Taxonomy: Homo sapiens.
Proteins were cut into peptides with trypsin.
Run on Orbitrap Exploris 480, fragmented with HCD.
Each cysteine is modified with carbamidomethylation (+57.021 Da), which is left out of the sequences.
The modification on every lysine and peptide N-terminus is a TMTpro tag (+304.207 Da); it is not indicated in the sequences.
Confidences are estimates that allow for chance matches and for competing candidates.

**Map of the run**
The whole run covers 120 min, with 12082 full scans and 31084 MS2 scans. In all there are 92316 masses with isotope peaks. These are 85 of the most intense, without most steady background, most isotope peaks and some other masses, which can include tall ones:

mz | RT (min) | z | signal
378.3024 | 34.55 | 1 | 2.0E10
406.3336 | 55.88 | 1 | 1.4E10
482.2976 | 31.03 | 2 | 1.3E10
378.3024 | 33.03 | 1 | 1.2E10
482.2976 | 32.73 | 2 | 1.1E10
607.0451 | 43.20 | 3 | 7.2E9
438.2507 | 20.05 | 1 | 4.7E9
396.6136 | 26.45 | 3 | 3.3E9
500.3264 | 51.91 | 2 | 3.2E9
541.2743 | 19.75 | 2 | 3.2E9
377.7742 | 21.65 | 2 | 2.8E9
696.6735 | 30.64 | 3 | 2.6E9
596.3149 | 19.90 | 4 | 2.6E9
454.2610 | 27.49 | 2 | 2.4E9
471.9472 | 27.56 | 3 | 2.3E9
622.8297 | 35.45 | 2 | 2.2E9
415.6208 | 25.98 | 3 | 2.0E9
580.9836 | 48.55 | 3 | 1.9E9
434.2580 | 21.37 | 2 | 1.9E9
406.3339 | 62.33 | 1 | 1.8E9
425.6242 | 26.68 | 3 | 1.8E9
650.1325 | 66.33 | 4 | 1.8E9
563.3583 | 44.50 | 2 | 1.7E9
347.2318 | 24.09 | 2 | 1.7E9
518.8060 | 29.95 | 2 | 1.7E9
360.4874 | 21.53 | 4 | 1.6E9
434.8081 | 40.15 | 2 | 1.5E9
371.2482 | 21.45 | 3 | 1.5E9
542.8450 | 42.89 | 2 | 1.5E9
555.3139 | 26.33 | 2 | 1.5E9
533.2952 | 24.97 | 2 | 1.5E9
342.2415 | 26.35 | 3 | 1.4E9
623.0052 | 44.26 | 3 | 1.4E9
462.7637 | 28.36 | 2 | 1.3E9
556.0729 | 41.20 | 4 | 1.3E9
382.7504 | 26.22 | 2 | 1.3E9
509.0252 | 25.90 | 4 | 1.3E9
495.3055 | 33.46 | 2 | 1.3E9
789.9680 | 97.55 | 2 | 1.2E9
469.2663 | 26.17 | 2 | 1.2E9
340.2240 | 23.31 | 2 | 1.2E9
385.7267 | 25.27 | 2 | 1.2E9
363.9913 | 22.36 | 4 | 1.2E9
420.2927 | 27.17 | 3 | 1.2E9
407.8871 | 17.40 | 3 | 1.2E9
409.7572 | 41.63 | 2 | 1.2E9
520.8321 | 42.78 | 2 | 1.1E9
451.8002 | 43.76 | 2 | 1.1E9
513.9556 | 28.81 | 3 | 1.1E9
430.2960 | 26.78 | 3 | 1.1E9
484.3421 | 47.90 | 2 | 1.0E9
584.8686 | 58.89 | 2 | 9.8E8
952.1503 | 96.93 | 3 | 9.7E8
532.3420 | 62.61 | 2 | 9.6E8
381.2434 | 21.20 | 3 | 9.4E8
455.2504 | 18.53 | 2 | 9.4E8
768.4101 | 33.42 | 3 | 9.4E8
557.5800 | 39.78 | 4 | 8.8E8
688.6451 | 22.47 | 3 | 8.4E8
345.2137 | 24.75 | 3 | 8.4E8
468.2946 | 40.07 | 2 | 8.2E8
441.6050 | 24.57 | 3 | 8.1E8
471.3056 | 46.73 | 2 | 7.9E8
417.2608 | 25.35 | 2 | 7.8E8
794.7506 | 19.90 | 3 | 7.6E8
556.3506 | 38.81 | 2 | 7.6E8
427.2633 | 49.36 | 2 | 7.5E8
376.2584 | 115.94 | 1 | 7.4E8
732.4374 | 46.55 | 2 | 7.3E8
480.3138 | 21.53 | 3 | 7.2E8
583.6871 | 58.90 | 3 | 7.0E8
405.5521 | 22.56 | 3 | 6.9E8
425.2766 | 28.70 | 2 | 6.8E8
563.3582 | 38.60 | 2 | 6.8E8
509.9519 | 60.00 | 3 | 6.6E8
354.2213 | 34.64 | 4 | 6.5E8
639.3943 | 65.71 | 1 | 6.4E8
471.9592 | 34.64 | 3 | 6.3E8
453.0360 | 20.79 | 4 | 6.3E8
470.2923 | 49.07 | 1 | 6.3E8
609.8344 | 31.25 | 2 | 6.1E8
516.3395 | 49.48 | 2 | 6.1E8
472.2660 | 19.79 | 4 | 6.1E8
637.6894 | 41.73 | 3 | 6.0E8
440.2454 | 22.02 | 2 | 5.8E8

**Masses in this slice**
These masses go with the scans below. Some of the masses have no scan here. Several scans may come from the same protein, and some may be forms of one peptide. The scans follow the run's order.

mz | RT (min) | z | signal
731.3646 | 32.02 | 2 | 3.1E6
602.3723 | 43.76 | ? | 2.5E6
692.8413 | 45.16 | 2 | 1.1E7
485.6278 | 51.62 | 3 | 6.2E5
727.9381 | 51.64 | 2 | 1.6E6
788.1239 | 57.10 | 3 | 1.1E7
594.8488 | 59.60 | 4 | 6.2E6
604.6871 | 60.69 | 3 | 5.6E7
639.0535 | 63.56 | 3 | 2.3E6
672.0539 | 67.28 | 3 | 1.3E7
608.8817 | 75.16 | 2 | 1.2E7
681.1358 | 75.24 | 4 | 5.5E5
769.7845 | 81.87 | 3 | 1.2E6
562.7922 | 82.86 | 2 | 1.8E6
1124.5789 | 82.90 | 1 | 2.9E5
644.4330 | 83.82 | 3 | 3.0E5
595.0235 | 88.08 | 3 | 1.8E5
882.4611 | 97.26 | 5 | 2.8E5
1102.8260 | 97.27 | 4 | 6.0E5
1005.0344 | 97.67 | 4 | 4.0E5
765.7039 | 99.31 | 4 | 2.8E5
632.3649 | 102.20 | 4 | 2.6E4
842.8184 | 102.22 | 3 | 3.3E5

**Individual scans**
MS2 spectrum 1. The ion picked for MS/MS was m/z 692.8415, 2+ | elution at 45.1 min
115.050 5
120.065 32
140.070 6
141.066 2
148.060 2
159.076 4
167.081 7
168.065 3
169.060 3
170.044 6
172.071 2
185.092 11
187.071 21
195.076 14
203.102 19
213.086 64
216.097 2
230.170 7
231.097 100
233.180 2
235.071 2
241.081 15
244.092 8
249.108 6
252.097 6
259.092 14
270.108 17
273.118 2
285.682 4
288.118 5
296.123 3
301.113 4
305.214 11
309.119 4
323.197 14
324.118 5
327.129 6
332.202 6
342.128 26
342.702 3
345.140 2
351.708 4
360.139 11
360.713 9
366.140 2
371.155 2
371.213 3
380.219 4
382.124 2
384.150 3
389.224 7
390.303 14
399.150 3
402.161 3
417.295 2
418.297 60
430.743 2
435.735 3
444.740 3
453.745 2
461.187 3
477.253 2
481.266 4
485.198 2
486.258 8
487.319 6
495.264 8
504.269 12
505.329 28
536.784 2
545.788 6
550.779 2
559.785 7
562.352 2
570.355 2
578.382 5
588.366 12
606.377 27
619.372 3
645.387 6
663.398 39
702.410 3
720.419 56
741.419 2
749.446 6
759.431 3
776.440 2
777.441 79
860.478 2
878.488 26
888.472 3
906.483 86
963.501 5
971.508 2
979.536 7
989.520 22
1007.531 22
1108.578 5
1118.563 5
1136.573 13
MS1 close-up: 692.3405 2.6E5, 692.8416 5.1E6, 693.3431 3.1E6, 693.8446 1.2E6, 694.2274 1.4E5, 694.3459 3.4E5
Call: ISTGGGETEET, 99%
From: Periostin (POSTN, Q15063)
Marked peaks: 115.050 (internal GG); 120.065 (y1); 141.066 (internal TG-H2O); 159.076 (internal TG); 169.060 (internal GE-H2O); 172.071 (internal GGG); 187.071 (internal GE); 216.097 (internal TGG); 231.097 (y2-H2O); 241.081 (internal EE-H2O); 244.092 (internal GGE); 249.108 (y2); 259.092 (internal EE); 270.108 (internal GET-H2O); 273.118 (internal TGGG); 288.118 (internal GET); 301.113 (internal GGGE); 305.214 (whole tag); 345.140 (internal GGET); 360.139 (y3-H2O); 390.303 (a1); 418.297 (b1); 461.187 (y4-H2O); 487.319 (b2-H2O); 505.329 (b2); 578.382 (a3); 588.366 (b3-H2O); 606.377 (b3); 645.387 (b4-H2O); 663.398 (b4); 702.410 (b5-H2O); 720.419 (b5); 749.446 (a6); 759.431 (b6-H2O); 777.441 (b6); 878.488 (a7); 888.472 (b7-H2O); 906.483 (b7); 979.536 (a8); 989.520 (b8-H2O); 1007.531 (b8); 1108.578 (a9); 1118.563 (b9-H2O); 1136.573 (b9)

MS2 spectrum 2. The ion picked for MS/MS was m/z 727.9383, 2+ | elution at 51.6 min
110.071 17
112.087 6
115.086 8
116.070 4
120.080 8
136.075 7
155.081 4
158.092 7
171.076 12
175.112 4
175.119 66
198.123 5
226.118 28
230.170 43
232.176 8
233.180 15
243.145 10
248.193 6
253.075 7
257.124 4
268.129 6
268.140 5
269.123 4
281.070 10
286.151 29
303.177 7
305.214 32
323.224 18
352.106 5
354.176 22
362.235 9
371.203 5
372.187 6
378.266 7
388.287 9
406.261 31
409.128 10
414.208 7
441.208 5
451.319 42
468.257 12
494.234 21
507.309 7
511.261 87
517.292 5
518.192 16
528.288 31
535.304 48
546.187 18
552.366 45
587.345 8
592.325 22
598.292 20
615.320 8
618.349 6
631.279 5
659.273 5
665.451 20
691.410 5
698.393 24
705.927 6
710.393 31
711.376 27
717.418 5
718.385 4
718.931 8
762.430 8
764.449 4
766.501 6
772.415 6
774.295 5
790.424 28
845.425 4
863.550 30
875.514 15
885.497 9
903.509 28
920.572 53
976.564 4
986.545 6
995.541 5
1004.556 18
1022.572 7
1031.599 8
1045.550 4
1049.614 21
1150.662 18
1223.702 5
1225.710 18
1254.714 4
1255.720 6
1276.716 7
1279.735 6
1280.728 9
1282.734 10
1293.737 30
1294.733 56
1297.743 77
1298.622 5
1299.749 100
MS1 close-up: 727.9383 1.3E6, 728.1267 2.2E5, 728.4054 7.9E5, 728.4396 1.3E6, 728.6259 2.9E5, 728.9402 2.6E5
Call: TEGPTLTK, 99%
From: Periostin (POSTN, Q15063)
Marked peaks: 305.214 (whole tag); 378.266 (a1); 406.261 (b1); 451.319 (y1); 507.309 (a2); 517.292 (b2-H2O); 535.304 (b2); 552.366 (y2); 592.325 (b3); 665.451 (y3); 718.931 (p-H2O(2+)); 762.430 (a5); 766.501 (y4); 772.415 (b5-H2O); 790.424 (b5); 863.550 (y5); 875.514 (a6); 885.497 (b6-H2O); 903.509 (b6); 920.572 (y6); 976.564 (a7); 986.545 (b7-H2O); 1004.556 (b7); 1031.599 (y7-H2O); 1049.614 (y7)

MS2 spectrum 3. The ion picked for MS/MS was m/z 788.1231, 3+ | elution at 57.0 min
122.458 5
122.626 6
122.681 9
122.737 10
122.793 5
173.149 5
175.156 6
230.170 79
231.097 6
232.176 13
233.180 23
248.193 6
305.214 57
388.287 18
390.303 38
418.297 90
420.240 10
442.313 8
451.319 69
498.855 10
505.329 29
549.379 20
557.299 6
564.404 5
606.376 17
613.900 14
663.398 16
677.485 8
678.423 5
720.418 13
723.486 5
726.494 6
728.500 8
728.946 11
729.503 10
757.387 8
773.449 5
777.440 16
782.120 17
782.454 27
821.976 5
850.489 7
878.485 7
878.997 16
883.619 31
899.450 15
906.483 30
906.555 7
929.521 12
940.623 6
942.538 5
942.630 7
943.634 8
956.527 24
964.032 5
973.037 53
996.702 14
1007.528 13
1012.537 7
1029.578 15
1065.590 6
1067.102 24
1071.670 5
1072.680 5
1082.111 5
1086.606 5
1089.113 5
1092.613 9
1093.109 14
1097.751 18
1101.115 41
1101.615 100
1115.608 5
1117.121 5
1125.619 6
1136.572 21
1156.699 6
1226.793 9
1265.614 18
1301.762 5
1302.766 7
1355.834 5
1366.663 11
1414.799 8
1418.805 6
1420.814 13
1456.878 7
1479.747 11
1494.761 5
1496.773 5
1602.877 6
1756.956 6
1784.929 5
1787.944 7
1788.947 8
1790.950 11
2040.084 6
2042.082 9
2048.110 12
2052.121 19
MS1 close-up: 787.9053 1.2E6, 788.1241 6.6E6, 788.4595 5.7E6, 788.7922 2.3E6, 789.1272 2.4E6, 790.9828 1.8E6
Compared with scan 1, the neutral mass is about 977.68 Da heavier. The peaks in common include that scan's b2, b3, b4, b5, b6, b7, b8 and b9. Moved by the same mass: that scan's y1 to 1097.751 (y4 here), y2 to 1226.793 (y5 here).
Call: ISTGGGETEETLKK, 99%
From: Periostin (POSTN, Q15063)
Marked peaks: 231.097 (internal ET); 305.214 (whole tag); 390.303 (a1); 418.297 (b1); 442.313 (y2(2+)); 451.319 (y1); 498.855 (y3(2+)); 505.329 (b2); 549.379 (y4(2+)); 606.376 (b3); 613.900 (y5(2+)); 663.398 (b4); 678.423 (y6(2+)); 720.418 (b5); 728.946 (y7(2+)); 777.440 (b6); 782.120 (p-H2O(3+)); 782.454 (p-NH3(3+)); 821.976 (y9(2+)); 850.489 (y10(2+)); 878.485 (a7); 878.997 (y11(2+)); 883.619 (y2); 906.483 (b7); 929.521 (y12(2+)); 956.527 (b13(2+)); 964.032 (y13-H2O(2+)); 973.037 (y13(2+)); 996.702 (y3); 1007.528 (b8); 1097.751 (y4); 1136.572 (b9); 1226.793 (y5); 1265.614 (b10); 1355.834 (y6); 1366.663 (b11); 1456.878 (y7); 1479.747 (b12)

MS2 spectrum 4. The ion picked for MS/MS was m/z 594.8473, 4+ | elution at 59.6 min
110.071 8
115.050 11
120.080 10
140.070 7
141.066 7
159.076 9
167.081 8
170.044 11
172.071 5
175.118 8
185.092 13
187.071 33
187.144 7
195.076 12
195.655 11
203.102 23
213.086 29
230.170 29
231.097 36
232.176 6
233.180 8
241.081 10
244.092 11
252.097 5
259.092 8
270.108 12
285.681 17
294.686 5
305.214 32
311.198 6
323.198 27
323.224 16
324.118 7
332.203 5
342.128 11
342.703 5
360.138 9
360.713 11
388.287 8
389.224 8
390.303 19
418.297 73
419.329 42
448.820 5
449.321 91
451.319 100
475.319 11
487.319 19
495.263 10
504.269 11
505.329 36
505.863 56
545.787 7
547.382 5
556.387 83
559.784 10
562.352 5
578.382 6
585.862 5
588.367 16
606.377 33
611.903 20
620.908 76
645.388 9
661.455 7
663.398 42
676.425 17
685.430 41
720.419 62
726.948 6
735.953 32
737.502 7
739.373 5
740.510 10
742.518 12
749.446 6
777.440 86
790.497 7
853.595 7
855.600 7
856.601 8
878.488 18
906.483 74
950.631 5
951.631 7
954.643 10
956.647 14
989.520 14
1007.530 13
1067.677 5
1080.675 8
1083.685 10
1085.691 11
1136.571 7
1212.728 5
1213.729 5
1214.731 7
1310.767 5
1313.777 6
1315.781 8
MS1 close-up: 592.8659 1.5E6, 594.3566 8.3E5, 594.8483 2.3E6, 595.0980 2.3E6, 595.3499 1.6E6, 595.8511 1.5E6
Call: not identified

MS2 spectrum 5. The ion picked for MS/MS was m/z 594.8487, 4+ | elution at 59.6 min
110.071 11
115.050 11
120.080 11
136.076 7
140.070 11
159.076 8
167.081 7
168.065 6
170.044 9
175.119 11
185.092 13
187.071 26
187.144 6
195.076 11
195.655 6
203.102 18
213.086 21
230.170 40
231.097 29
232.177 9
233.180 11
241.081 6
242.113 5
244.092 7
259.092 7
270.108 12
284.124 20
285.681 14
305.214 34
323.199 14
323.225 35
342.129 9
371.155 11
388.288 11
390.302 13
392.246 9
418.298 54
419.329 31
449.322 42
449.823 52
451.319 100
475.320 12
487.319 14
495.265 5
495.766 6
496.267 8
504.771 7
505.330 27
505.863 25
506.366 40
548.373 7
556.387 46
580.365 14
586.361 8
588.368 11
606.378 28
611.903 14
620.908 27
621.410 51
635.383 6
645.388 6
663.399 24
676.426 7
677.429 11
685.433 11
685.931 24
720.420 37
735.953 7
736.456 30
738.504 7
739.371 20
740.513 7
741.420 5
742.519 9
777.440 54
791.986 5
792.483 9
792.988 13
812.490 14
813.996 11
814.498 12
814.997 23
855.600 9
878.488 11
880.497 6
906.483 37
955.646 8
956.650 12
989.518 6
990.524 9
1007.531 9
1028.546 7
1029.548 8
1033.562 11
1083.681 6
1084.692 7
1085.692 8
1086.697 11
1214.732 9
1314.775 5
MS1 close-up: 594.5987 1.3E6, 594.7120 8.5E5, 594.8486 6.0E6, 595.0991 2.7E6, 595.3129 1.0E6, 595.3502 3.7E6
Call: unidentified

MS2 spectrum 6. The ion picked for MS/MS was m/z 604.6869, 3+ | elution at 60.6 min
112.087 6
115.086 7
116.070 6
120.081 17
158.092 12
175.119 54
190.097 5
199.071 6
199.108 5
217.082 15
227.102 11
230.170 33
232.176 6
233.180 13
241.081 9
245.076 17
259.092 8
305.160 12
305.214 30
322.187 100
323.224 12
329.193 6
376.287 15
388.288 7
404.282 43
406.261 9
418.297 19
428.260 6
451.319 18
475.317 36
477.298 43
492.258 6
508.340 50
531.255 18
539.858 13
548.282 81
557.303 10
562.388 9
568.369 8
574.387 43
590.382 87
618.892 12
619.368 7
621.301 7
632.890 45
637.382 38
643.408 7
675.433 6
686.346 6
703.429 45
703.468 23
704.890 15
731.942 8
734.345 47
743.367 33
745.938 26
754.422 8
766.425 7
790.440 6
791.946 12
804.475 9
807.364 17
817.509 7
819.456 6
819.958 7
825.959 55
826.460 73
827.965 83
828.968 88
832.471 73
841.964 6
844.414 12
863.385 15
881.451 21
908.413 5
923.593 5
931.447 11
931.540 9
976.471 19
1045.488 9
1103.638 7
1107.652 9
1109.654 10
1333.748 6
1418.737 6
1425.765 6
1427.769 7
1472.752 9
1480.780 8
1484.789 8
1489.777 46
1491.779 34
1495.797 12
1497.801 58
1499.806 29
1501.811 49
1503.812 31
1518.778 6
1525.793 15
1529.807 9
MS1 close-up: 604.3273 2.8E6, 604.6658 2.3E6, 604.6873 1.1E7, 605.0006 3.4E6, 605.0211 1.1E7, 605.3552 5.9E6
Call: VKIEGEPEFR, 99%
From: Periostin (POSTN, Q15063)
Marked peaks: 112.087 (immonium R-NH3); 120.081 (immonium F); 158.092 (y1-NH3); 175.119 (y1); 305.160 (y2-NH3); 305.214 (whole tag); 322.187 (y2); 376.287 (a1); 404.282 (b1); 531.255 (y4-NH3); 539.858 (b4(2+)); 548.282 (y4); 568.369 (b5(2+)); 632.890 (b6(2+)); 675.433 (internal KIE); 704.890 (y9(2+)); 734.345 (y6); 745.938 (b8(2+)); 863.385 (y7); 976.471 (y8)
Another precursor seems to contribute: VAVEEVDEEGK [z=3] - 451.319 (y1); 475.317 (b2); 508.340 (y2); 574.387 (b3); 637.382 (y3); 703.429 (b4); 766.425 (y4); 832.471 (b5); 881.451 (y5); 931.540 (b6)

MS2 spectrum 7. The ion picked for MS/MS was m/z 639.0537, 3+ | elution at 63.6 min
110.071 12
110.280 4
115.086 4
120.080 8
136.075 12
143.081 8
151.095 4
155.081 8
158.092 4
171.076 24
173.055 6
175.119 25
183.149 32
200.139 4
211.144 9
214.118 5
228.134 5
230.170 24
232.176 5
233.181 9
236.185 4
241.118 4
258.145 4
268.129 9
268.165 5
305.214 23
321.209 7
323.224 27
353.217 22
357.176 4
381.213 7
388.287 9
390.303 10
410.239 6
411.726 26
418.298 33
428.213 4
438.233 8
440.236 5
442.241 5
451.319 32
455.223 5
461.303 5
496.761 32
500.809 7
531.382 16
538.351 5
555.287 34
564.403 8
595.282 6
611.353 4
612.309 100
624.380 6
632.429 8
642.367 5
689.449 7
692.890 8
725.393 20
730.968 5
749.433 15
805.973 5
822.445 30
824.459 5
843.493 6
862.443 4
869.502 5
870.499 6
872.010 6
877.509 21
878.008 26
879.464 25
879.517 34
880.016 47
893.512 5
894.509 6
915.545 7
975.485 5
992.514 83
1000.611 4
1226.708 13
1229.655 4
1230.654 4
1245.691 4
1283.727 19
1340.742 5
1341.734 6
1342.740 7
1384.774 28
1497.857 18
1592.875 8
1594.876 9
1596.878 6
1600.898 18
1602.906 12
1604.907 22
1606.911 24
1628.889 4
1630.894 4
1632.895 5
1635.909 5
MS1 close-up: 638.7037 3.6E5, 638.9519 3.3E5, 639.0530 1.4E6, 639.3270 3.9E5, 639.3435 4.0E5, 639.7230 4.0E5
Call: none found

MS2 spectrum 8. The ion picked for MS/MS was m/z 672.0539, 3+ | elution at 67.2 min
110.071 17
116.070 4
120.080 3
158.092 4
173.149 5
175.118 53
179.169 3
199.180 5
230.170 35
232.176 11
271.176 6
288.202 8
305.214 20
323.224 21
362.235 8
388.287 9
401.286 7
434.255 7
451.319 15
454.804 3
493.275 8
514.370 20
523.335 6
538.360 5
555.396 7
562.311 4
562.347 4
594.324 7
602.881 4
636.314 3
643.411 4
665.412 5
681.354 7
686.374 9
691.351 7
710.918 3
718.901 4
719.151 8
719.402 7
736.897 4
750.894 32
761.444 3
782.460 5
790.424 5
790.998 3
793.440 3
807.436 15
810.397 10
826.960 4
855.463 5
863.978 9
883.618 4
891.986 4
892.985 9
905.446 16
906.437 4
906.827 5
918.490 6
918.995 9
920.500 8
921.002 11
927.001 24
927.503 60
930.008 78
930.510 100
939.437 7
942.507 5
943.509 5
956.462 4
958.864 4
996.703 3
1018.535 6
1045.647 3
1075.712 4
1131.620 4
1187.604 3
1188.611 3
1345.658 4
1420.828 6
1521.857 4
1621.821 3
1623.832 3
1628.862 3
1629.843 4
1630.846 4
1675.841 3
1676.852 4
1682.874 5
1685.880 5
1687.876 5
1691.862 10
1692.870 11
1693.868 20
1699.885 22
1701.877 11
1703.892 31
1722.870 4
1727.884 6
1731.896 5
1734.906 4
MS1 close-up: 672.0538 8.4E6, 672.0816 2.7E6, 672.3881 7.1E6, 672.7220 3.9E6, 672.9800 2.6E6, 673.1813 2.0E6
Call: GMTSEEKEILIR, 99%
From: Periostin (POSTN, Q15063)
Marked peaks: 158.092 (y1-NH3); 175.118 (y1); 271.176 (y2-NH3); 288.202 (y2); 305.214 (whole tag); 362.235 (b1); 401.286 (y3); 493.275 (b2); 514.370 (y4); 538.360 (y6(2+)); 594.324 (b3); 602.881 (y7(2+)); 643.411 (y5); 681.354 (b4); 686.374 (b7(2+)); 710.918 (y9(2+)); 750.894 (b8(2+)); 761.444 (y10(2+)); 807.436 (b9(2+)); 810.397 (b5); 826.960 (y11(2+)); 855.463 (b10-NH3(2+)); 863.978 (b10(2+)); 939.437 (b6); 1075.712 (y6); 1420.828 (y9)

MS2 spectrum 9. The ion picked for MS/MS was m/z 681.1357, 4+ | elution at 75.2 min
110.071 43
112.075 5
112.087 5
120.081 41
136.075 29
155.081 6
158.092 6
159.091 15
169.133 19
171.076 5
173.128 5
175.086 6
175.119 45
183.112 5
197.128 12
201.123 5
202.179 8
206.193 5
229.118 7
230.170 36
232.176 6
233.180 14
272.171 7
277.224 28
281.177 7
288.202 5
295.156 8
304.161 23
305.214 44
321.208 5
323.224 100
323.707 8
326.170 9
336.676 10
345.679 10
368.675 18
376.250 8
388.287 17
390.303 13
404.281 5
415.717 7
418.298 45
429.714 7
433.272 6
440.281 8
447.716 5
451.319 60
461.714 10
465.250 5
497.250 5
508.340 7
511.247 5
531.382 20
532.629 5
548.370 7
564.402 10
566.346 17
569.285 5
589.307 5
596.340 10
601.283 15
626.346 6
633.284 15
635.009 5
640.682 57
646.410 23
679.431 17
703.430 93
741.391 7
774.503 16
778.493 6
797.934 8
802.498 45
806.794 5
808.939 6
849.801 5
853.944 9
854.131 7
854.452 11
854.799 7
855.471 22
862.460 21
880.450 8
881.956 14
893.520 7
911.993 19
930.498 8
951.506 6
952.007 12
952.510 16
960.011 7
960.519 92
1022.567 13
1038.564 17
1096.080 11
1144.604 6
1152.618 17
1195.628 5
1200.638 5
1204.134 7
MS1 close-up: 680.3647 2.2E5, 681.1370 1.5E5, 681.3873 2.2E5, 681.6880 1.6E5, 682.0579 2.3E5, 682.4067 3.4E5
Call: IIDGVPVEITEKETREER, 99%
From: Periostin (POSTN, Q15063)
Marked peaks: 112.087 (immonium R-NH3); 158.092 (y1-NH3); 169.133 (internal VP-CO); 175.119 (y1); 197.128 (internal VP); 201.123 (internal ID-CO); 229.118 (internal ID); 295.156 (y4(2+)); 304.161 (y2); 305.214 (whole tag); 326.170 (internal PVE); 336.676 (y5-H2O(2+)); 345.679 (y5(2+)); 390.303 (a1); 418.298 (b1); 531.382 (b2); 589.307 (y4); 626.346 (y7(2+)); 640.682 (y13(3+)); 646.410 (b3); 703.430 (b4); 741.391 (y9(2+)); 774.503 (a5); 797.934 (y10(2+)); 802.498 (b5); 806.794 (b16(3+)); 849.801 (b17(3+)); 853.944 (y11-NH3(2+)); 854.452 (y11-NH3(2+) 13C); 862.460 (y11(2+)); 911.993 (y12(2+)); 951.506 (y13-H2O(2+)); 952.007 (y13-NH3(2+)); 952.510 (y13-NH3(2+) 13C); 960.519 (y13(2+)); 1038.564 (y15(2+)); 1096.080 (y16(2+)); 1152.618 (y17(2+))

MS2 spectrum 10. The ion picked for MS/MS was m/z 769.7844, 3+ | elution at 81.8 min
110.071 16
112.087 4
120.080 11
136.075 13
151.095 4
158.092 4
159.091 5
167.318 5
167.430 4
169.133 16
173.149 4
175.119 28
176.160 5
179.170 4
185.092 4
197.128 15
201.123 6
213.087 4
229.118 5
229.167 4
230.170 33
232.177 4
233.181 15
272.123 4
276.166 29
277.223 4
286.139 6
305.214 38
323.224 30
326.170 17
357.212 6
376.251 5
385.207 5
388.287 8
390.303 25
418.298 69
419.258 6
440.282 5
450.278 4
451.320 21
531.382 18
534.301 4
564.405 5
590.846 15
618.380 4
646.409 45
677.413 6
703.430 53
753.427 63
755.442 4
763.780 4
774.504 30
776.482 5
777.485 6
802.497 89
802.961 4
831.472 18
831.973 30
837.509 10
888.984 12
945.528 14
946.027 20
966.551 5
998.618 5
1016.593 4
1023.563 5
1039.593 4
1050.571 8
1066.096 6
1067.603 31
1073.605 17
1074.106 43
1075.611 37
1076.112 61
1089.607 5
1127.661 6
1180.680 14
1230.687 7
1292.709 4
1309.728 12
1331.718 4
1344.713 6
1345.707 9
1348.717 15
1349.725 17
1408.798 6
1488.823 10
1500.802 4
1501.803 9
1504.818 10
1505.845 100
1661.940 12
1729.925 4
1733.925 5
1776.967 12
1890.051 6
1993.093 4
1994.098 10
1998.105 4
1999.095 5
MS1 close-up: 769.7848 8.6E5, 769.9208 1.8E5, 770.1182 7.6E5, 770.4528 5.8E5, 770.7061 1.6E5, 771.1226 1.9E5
Relative to scan 9, the neutral mass is about 414.18 Da lighter. Recurring here: that scan's b1, b2, b3, b4, b5 and y1. Shifted by that mass, divided by the ion's charge: that scan's y7(2+) to 419.258 (y4(2+) here), y9(2+) to 534.301 (y6(2+) here), y10(2+) to 590.846 (y7(2+) here), y13(2+) to 753.427 (y10(2+) here), y15(2+) to 831.472 (y12(2+) here).
Call: IIDGVPVEITEKETR, 99%
From: Periostin (POSTN, Q15063)
Marked peaks: 112.087 (immonium R-NH3); 158.092 (y1-NH3); 169.133 (internal VP-CO); 175.119 (y1); 197.128 (internal VP); 201.123 (internal ID-CO); 229.118 (internal ID); 272.123 (internal DGV); 276.166 (y2); 286.139 (internal IDG); 305.214 (whole tag); 326.170 (internal PVE); 385.207 (internal IDGV); 390.303 (a1); 418.298 (b1); 419.258 (y4(2+)); 531.382 (b2); 534.301 (y6(2+)); 590.846 (y7(2+)); 646.409 (b3); 703.430 (b4); 753.427 (y10(2+)); 763.780 (p-H2O(3+)); 774.504 (a5); 776.482 (internal ITEK); 802.497 (b5); 802.961 (y11(2+)); 831.472 (y12(2+)); 831.973 (y12(2+) 13C); 837.509 (y4); 888.984 (y13(2+)); 945.528 (y14(2+)); 946.027 (y14(2+) 13C); 966.551 (y5); 998.618 (b7); 1016.593 (b13(2+)); 1050.571 (y6-NH3); 1067.603 (y6); 1127.661 (b8); 1180.680 (y7); 1292.709 (y8-NH3); 1309.728 (y8); 1408.798 (y9); 1488.823 (y10-NH3); 1505.845 (y10); 1661.940 (y12); 1776.967 (y13); 1890.051 (y14)

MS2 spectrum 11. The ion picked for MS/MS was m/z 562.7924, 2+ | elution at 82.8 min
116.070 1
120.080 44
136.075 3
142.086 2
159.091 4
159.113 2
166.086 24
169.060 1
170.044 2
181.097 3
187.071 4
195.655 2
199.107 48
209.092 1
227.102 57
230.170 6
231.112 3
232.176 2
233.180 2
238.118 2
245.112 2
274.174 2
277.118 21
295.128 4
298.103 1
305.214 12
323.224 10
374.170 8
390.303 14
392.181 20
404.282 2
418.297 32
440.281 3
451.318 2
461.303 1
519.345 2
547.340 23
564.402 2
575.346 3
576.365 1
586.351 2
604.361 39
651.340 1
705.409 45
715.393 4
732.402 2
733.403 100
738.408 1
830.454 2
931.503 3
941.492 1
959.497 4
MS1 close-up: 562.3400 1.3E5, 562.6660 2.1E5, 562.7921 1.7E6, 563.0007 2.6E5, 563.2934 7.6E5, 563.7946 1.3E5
Call: IEGEPEF, 99%
From: Periostin (POSTN, Q15063)
Marked peaks: 120.080 (immonium F); 166.086 (y1); 169.060 (internal EG-H2O); 187.071 (internal EG); 199.107 (internal EP-CO); 209.092 (internal EP-H2O); 227.102 (internal EP); 277.118 (y2-H2O); 295.128 (y2); 305.214 (whole tag); 374.170 (y3-H2O); 390.303 (a1); 392.181 (y3); 418.297 (b1); 519.345 (a2); 547.340 (b2); 576.365 (a3); 586.351 (b3-H2O); 604.361 (b3); 705.409 (a4); 715.393 (b4-H2O); 733.403 (b4); 830.454 (b5); 931.503 (a6); 941.492 (b6-H2O); 959.497 (b6)

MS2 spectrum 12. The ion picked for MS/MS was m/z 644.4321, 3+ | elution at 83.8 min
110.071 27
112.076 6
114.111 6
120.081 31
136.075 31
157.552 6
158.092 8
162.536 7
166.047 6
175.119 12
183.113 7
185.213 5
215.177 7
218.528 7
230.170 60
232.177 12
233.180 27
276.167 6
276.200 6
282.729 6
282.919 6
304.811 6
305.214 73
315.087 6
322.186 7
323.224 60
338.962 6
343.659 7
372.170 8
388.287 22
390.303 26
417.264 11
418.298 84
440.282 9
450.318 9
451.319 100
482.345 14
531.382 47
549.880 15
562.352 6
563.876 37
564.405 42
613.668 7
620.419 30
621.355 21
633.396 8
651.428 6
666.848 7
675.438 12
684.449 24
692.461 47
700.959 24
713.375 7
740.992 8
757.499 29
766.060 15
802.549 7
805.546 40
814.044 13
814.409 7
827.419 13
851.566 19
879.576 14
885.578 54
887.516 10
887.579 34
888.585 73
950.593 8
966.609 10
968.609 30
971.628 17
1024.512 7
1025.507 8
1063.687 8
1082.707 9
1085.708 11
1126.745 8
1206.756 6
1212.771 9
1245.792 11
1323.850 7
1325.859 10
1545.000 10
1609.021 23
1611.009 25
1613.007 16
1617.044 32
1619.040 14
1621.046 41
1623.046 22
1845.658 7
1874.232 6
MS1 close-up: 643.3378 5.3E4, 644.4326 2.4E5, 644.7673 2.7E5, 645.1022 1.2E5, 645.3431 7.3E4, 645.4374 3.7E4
Call: LIKYIQIK, 99%
From: Periostin (POSTN, Q15063)
Marked peaks: 136.075 (immonium Y); 305.214 (whole tag); 390.303 (a1); 418.298 (b1); 451.319 (y1); 482.345 (b3(2+)); 531.382 (b2); 563.876 (b4(2+)); 564.405 (y2); 620.419 (b5(2+)); 675.438 (y3-NH3); 684.449 (b6(2+)); 692.461 (y3); 700.959 (y6(2+)); 740.992 (b7(2+)); 757.499 (y7(2+)); 805.546 (y4); 968.609 (y5); 1126.745 (b4)

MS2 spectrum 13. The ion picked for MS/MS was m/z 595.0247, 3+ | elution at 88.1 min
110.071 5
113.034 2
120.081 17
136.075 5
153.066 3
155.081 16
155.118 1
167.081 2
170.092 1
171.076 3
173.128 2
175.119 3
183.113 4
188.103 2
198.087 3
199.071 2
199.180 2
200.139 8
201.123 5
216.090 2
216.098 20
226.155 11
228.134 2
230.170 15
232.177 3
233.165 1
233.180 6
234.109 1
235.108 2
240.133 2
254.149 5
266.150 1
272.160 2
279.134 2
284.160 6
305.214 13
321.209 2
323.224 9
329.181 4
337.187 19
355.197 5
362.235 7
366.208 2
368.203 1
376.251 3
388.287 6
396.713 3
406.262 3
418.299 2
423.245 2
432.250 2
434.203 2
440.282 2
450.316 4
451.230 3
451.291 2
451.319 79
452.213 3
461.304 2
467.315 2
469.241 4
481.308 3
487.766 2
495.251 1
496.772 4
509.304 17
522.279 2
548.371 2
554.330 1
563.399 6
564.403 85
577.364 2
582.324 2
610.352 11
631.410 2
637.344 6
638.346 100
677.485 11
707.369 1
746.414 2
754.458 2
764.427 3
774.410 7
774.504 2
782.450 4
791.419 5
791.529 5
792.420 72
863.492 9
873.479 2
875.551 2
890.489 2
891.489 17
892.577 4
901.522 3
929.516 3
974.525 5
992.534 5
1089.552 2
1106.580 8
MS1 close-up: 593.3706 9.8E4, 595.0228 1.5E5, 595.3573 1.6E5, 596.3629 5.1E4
Call: GFEPGVTNILK, 99%
From: Periostin (POSTN, Q15063)
Marked peaks: 120.081 (immonium F); 155.081 (internal PG); 173.128 (internal VT-CO); 183.113 (internal VT-H2O); 188.103 (internal TN-CO); 198.087 (internal TN-H2O); 200.139 (internal NI-CO); 201.123 (internal VT); 216.098 (internal TN); 228.134 (internal NI); 254.149 (internal PGV); 305.214 (whole tag); 329.181 (internal TNI); 355.197 (internal PGVT); 362.235 (b1); 451.319 (y1); 469.241 (internal PGVTN); 481.308 (a2); 509.304 (b2); 564.403 (y2); 582.324 (internal PGVTNI); 610.352 (a3); 638.346 (b3); 677.485 (y3); 764.427 (a5); 774.410 (b5-H2O); 774.504 (y4-NH3); 791.529 (y4); 792.420 (b5); 863.492 (a6); 873.479 (b6-H2O); 875.551 (y5-NH3); 891.489 (b6); 892.577 (y5); 974.525 (b7-H2O); 992.534 (b7); 1089.552 (b8-NH3); 1106.580 (b8)

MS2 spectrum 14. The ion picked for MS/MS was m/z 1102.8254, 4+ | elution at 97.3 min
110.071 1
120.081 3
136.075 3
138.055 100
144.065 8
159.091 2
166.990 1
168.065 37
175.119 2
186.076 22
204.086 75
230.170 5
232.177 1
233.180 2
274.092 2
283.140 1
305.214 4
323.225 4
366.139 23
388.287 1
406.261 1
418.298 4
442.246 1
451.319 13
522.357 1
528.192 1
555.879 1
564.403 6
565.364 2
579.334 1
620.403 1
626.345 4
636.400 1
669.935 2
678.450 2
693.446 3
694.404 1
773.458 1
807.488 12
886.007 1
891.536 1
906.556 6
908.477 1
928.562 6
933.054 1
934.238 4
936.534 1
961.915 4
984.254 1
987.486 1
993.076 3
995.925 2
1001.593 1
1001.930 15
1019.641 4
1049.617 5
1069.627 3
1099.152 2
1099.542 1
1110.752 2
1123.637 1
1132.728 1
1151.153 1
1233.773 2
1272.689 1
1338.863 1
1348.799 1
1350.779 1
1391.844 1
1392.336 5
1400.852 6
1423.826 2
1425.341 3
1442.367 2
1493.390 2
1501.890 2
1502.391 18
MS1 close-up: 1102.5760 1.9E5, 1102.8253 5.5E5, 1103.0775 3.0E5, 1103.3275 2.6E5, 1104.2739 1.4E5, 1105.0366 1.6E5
Call: IFLKEVNDTLLVNELK carrying about 1607 Da of N-glycan of unsettled composition, taking the precursor as the M+1 isotope peak, 90%
From: Periostin (POSTN, Q15063)
Marked peaks: 120.081 (immonium F); 138.055 (HexNAc fragment); 144.065 (HexNAc fragment); 168.065 (HexNAc-2H2O); 186.076 (HexNAc-H2O); 204.086 (HexNAc); 305.214 (whole tag); 366.139 (HexHexNAc); 418.298 (b1); 451.319 (y1); 528.192 (Hex2HexNAc); 555.879 (b4(2+)); 564.403 (y2); 565.364 (b2); 620.403 (b5(2+)); 669.935 (b6(2+)); 678.450 (b3); 693.446 (y3); 807.488 (y4); 891.536 (b10(2+)); 906.556 (y5); 934.238 (Y0(3+)); 1001.930 (Y1(3+)); 1019.641 (y6); 1069.627 (Y2(3+)); 1110.752 (b4); 1123.637 (Y3(3+)); 1132.728 (y7); 1233.773 (y8); 1338.863 (b6); 1348.799 (y9); 1400.852 (Y0(2+)); 1502.391 (Y1(2+))

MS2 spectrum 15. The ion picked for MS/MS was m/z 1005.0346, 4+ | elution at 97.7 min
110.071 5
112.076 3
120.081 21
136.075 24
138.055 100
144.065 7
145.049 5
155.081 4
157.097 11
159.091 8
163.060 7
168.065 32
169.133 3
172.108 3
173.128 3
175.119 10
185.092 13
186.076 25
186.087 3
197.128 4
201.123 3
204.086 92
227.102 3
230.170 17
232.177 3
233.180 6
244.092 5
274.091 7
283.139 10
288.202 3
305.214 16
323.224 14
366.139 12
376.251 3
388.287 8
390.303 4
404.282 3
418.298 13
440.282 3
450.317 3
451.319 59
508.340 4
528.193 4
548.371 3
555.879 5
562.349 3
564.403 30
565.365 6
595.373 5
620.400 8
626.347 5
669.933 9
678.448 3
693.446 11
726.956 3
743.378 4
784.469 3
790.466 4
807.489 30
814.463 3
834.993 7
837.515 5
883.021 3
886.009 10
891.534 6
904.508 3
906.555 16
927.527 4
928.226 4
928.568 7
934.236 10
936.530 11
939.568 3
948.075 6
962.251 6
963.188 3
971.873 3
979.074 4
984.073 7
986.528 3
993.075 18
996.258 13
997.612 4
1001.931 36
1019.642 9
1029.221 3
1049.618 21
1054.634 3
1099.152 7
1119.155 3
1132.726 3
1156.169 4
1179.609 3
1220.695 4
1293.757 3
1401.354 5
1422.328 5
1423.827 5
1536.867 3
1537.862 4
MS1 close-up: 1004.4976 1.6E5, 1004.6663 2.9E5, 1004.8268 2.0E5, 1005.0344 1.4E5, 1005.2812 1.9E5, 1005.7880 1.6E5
Call: IFLKEVNDTLLVNELK plus an N-glycan near 1216 Da; its composition is open, 90%
From: Periostin (POSTN, Q15063)
Marked peaks: 120.081 (immonium F); 138.055 (HexNAc fragment); 144.065 (HexNAc fragment); 168.065 (HexNAc-2H2O); 186.076 (HexNAc-H2O); 204.086 (HexNAc); 244.092 (internal NE); 305.214 (whole tag); 366.139 (HexHexNAc); 390.303 (a1); 418.298 (b1); 451.319 (y1); 528.193 (Hex2HexNAc); 555.879 (b4(2+)); 562.349 (internal KE); 564.403 (y2); 565.365 (b2); 620.400 (b5(2+)); 669.933 (b6(2+)); 678.448 (b3); 693.446 (y3); 726.956 (b7(2+)); 784.469 (b8(2+)); 790.466 (y4-NH3); 807.489 (y4); 834.993 (b9(2+)); 883.021 (b10-NH3(2+)); 891.534 (b10(2+)); 906.555 (y5); 934.236 (Y0(3+)); 939.568 (b11-NH3(2+)); 948.075 (b11(2+)); 997.612 (b12(2+)); 1001.931 (Y1(3+)); 1019.642 (y6); 1054.634 (b13(2+)); 1119.155 (b14(2+)); 1132.726 (y7)

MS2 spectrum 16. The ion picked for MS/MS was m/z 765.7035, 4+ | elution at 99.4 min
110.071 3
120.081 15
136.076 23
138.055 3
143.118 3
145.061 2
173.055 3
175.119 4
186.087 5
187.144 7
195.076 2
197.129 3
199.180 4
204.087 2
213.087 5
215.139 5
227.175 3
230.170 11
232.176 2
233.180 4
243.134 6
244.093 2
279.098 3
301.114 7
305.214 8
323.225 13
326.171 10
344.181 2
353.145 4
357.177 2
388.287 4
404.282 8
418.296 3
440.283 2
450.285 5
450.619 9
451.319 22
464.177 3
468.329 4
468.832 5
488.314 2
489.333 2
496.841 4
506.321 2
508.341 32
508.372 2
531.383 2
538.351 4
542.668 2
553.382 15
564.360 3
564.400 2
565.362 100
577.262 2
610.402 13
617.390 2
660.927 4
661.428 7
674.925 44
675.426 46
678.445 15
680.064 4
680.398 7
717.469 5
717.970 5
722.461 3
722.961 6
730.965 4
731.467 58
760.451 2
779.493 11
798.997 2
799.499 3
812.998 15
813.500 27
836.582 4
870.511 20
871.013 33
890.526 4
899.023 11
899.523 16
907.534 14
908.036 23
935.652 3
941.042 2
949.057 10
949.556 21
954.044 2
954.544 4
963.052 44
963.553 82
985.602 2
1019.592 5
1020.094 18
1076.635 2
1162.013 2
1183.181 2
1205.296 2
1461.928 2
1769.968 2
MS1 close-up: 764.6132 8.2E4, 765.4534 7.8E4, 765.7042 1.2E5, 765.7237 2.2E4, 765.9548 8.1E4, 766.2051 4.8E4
Call: VKVGLNELYN[+0.9840]GQILETIGGK at M+1, 90%
From: Periostin (POSTN, Q15063)
Marked peaks: 136.076 (immonium Y); 145.061 (internal N[+0.9840]G-CO); 173.055 (internal N[+0.9840]G); 186.087 (internal GQ); 187.144 (internal TI-CO); 197.129 (internal TI-H2O); 199.180 (internal IL-CO); 215.139 (internal TI); 227.175 (internal IL); 243.134 (internal EL); 244.093 (internal NE); 279.098 (internal YN[+0.9840]); 301.114 (internal N[+0.9840]GQ); 305.214 (whole tag); 326.171 (internal LET-H2O); 344.181 (internal LET); 357.177 (internal LNE); 404.282 (b1); 451.319 (y1); 464.177 (internal YN[+0.9840]GQ); 468.329 (b3(2+)); 468.832 (b3(2+) 13C); 496.841 (b4(2+)); 508.341 (y2); 553.382 (b5(2+)); 565.362 (y3); 610.402 (b6(2+)); 674.925 (b7(2+)); 675.426 (b7(2+) 13C); 678.445 (y4); 722.461 (b8-H2O(2+)); 722.961 (b8-H2O(2+) 13C); 731.467 (b8(2+)); 779.493 (y5); 812.998 (b9(2+)); 813.500 (b9(2+) 13C); 836.582 (b2); 870.511 (b10(2+)); 871.013 (b10(2+) 13C); 890.526 (y6-H2O); 899.023 (b11(2+)); 899.523 (b11(2+) 13C); 935.652 (b3); 954.044 (b12-H2O(2+)); 954.544 (b12-NH3(2+)); 963.052 (b12(2+)); 963.553 (b12(2+) 13C); 1019.592 (b13(2+)); 1020.094 (b13(2+) 13C); 1461.928 (b8)

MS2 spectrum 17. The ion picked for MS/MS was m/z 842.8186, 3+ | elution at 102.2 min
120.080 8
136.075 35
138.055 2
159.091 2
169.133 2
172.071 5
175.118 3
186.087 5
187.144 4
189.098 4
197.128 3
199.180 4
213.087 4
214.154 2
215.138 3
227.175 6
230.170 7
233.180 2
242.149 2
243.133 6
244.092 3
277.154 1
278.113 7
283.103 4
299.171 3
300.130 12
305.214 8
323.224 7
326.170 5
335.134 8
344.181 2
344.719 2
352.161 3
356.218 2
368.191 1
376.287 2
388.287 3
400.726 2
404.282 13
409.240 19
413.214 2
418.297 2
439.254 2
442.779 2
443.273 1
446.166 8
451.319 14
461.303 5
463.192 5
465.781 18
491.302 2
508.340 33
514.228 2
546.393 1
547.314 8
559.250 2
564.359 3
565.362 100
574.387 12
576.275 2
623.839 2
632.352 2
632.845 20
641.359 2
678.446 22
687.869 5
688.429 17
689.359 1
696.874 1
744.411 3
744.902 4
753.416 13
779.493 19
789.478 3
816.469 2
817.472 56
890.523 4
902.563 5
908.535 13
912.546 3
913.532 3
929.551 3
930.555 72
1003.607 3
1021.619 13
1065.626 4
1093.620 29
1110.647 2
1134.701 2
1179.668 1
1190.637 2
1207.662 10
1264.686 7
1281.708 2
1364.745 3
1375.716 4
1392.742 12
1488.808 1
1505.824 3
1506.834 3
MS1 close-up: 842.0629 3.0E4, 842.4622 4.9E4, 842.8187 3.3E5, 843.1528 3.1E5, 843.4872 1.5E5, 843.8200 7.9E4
Call: VGLNELYNGQILETIGGK, 99%
From: Periostin (POSTN, Q15063)
Marked peaks: 136.075 (immonium Y); 172.071 (internal NG); 186.087 (internal GQ); 187.144 (internal TI-CO); 197.128 (internal TI-H2O); 199.180 (internal IL-CO); 214.154 (internal QI-CO); 215.138 (internal TI); 227.175 (internal IL); 242.149 (internal QI); 243.133 (internal EL); 244.092 (internal NE); 277.154 (internal LY); 278.113 (internal YN); 299.171 (internal GQI); 300.130 (internal NGQ); 305.214 (whole tag); 326.170 (internal LET-H2O); 335.134 (internal YNG); 344.181 (internal LET); 356.218 (internal ILE); 376.287 (a1); 404.282 (b1); 413.214 (internal NGQI); 451.319 (y1); 461.303 (b2); 463.192 (internal YNGQ); 508.340 (y2); 546.393 (a3); 565.362 (y3); 574.387 (b3); 678.446 (y4); 688.429 (b4); 779.493 (y5); 789.478 (a5); 817.472 (b5); 890.523 (y6-H2O); 902.563 (a6); 908.535 (y6); 912.546 (b6-H2O); 913.532 (b6-NH3); 930.555 (b6); 1003.607 (y7-H2O); 1021.619 (y7); 1065.626 (a7); 1093.620 (b7); 1134.701 (y8); 1179.668 (a8); 1190.637 (b8-NH3); 1207.662 (b8); 1264.686 (b9); 1364.745 (a10); 1375.716 (b10-NH3); 1392.742 (b10); 1488.808 (b11-NH3); 1505.824 (b11); 1506.834 (b11 13C)

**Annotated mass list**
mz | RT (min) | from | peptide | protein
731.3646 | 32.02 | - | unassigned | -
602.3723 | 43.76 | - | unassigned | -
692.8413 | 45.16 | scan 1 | ISTGGGETEET | POSTN
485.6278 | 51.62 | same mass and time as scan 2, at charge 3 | TEGPTLTK | POSTN
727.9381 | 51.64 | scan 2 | TEGPTLTK | POSTN
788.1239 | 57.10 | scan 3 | ISTGGGETEETLKK | POSTN
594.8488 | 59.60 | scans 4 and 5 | unassigned | -
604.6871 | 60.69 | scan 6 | VKIEGEPEFR | POSTN
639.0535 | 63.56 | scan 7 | unassigned | -
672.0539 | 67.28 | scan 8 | GMTSEEKEILIR | POSTN
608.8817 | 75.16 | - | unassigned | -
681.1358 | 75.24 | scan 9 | IIDGVPVEITEKETREER | POSTN
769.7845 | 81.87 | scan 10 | IIDGVPVEITEKETR | POSTN
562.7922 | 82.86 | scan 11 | IEGEPEF | POSTN
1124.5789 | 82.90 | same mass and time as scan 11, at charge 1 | IEGEPEF | POSTN
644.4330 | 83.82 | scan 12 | LIKYIQIK | POSTN
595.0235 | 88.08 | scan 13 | GFEPGVTNILK | POSTN
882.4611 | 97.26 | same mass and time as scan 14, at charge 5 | IFLKEVNDTLLVNELK carrying about 1607 Da of N-glycan of unsettled composition, taking the precursor as the M+1 isotope peak | POSTN
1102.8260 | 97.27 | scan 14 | IFLKEVNDTLLVNELK plus an N-glycan near 1607 Da; its composition is open, taking the precursor as the M+1 isotope peak | POSTN
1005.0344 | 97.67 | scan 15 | IFLKEVNDTLLVNELK, glycosylated (about 1216 Da of glycan, composition uncertain) | POSTN
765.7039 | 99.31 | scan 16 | VKVGLNELYN[+0.9840]GQILETIGGK at M+1 | POSTN
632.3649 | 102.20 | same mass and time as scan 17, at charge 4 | VGLNELYNGQILETIGGK | POSTN
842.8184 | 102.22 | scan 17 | VGLNELYNGQILETIGGK | POSTN

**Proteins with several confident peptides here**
- Scans 1, 2, 3, 6, 8, 9, 10, 11, 12, 13, 14, 15, 16 and 17: 13 peptides of Periostin (POSTN, Q15063). These scans cover residues 436-455, 543-554, 576-586, 593-608, 647-654, 695-712, 736-753 and 765-778 of its 836 residues.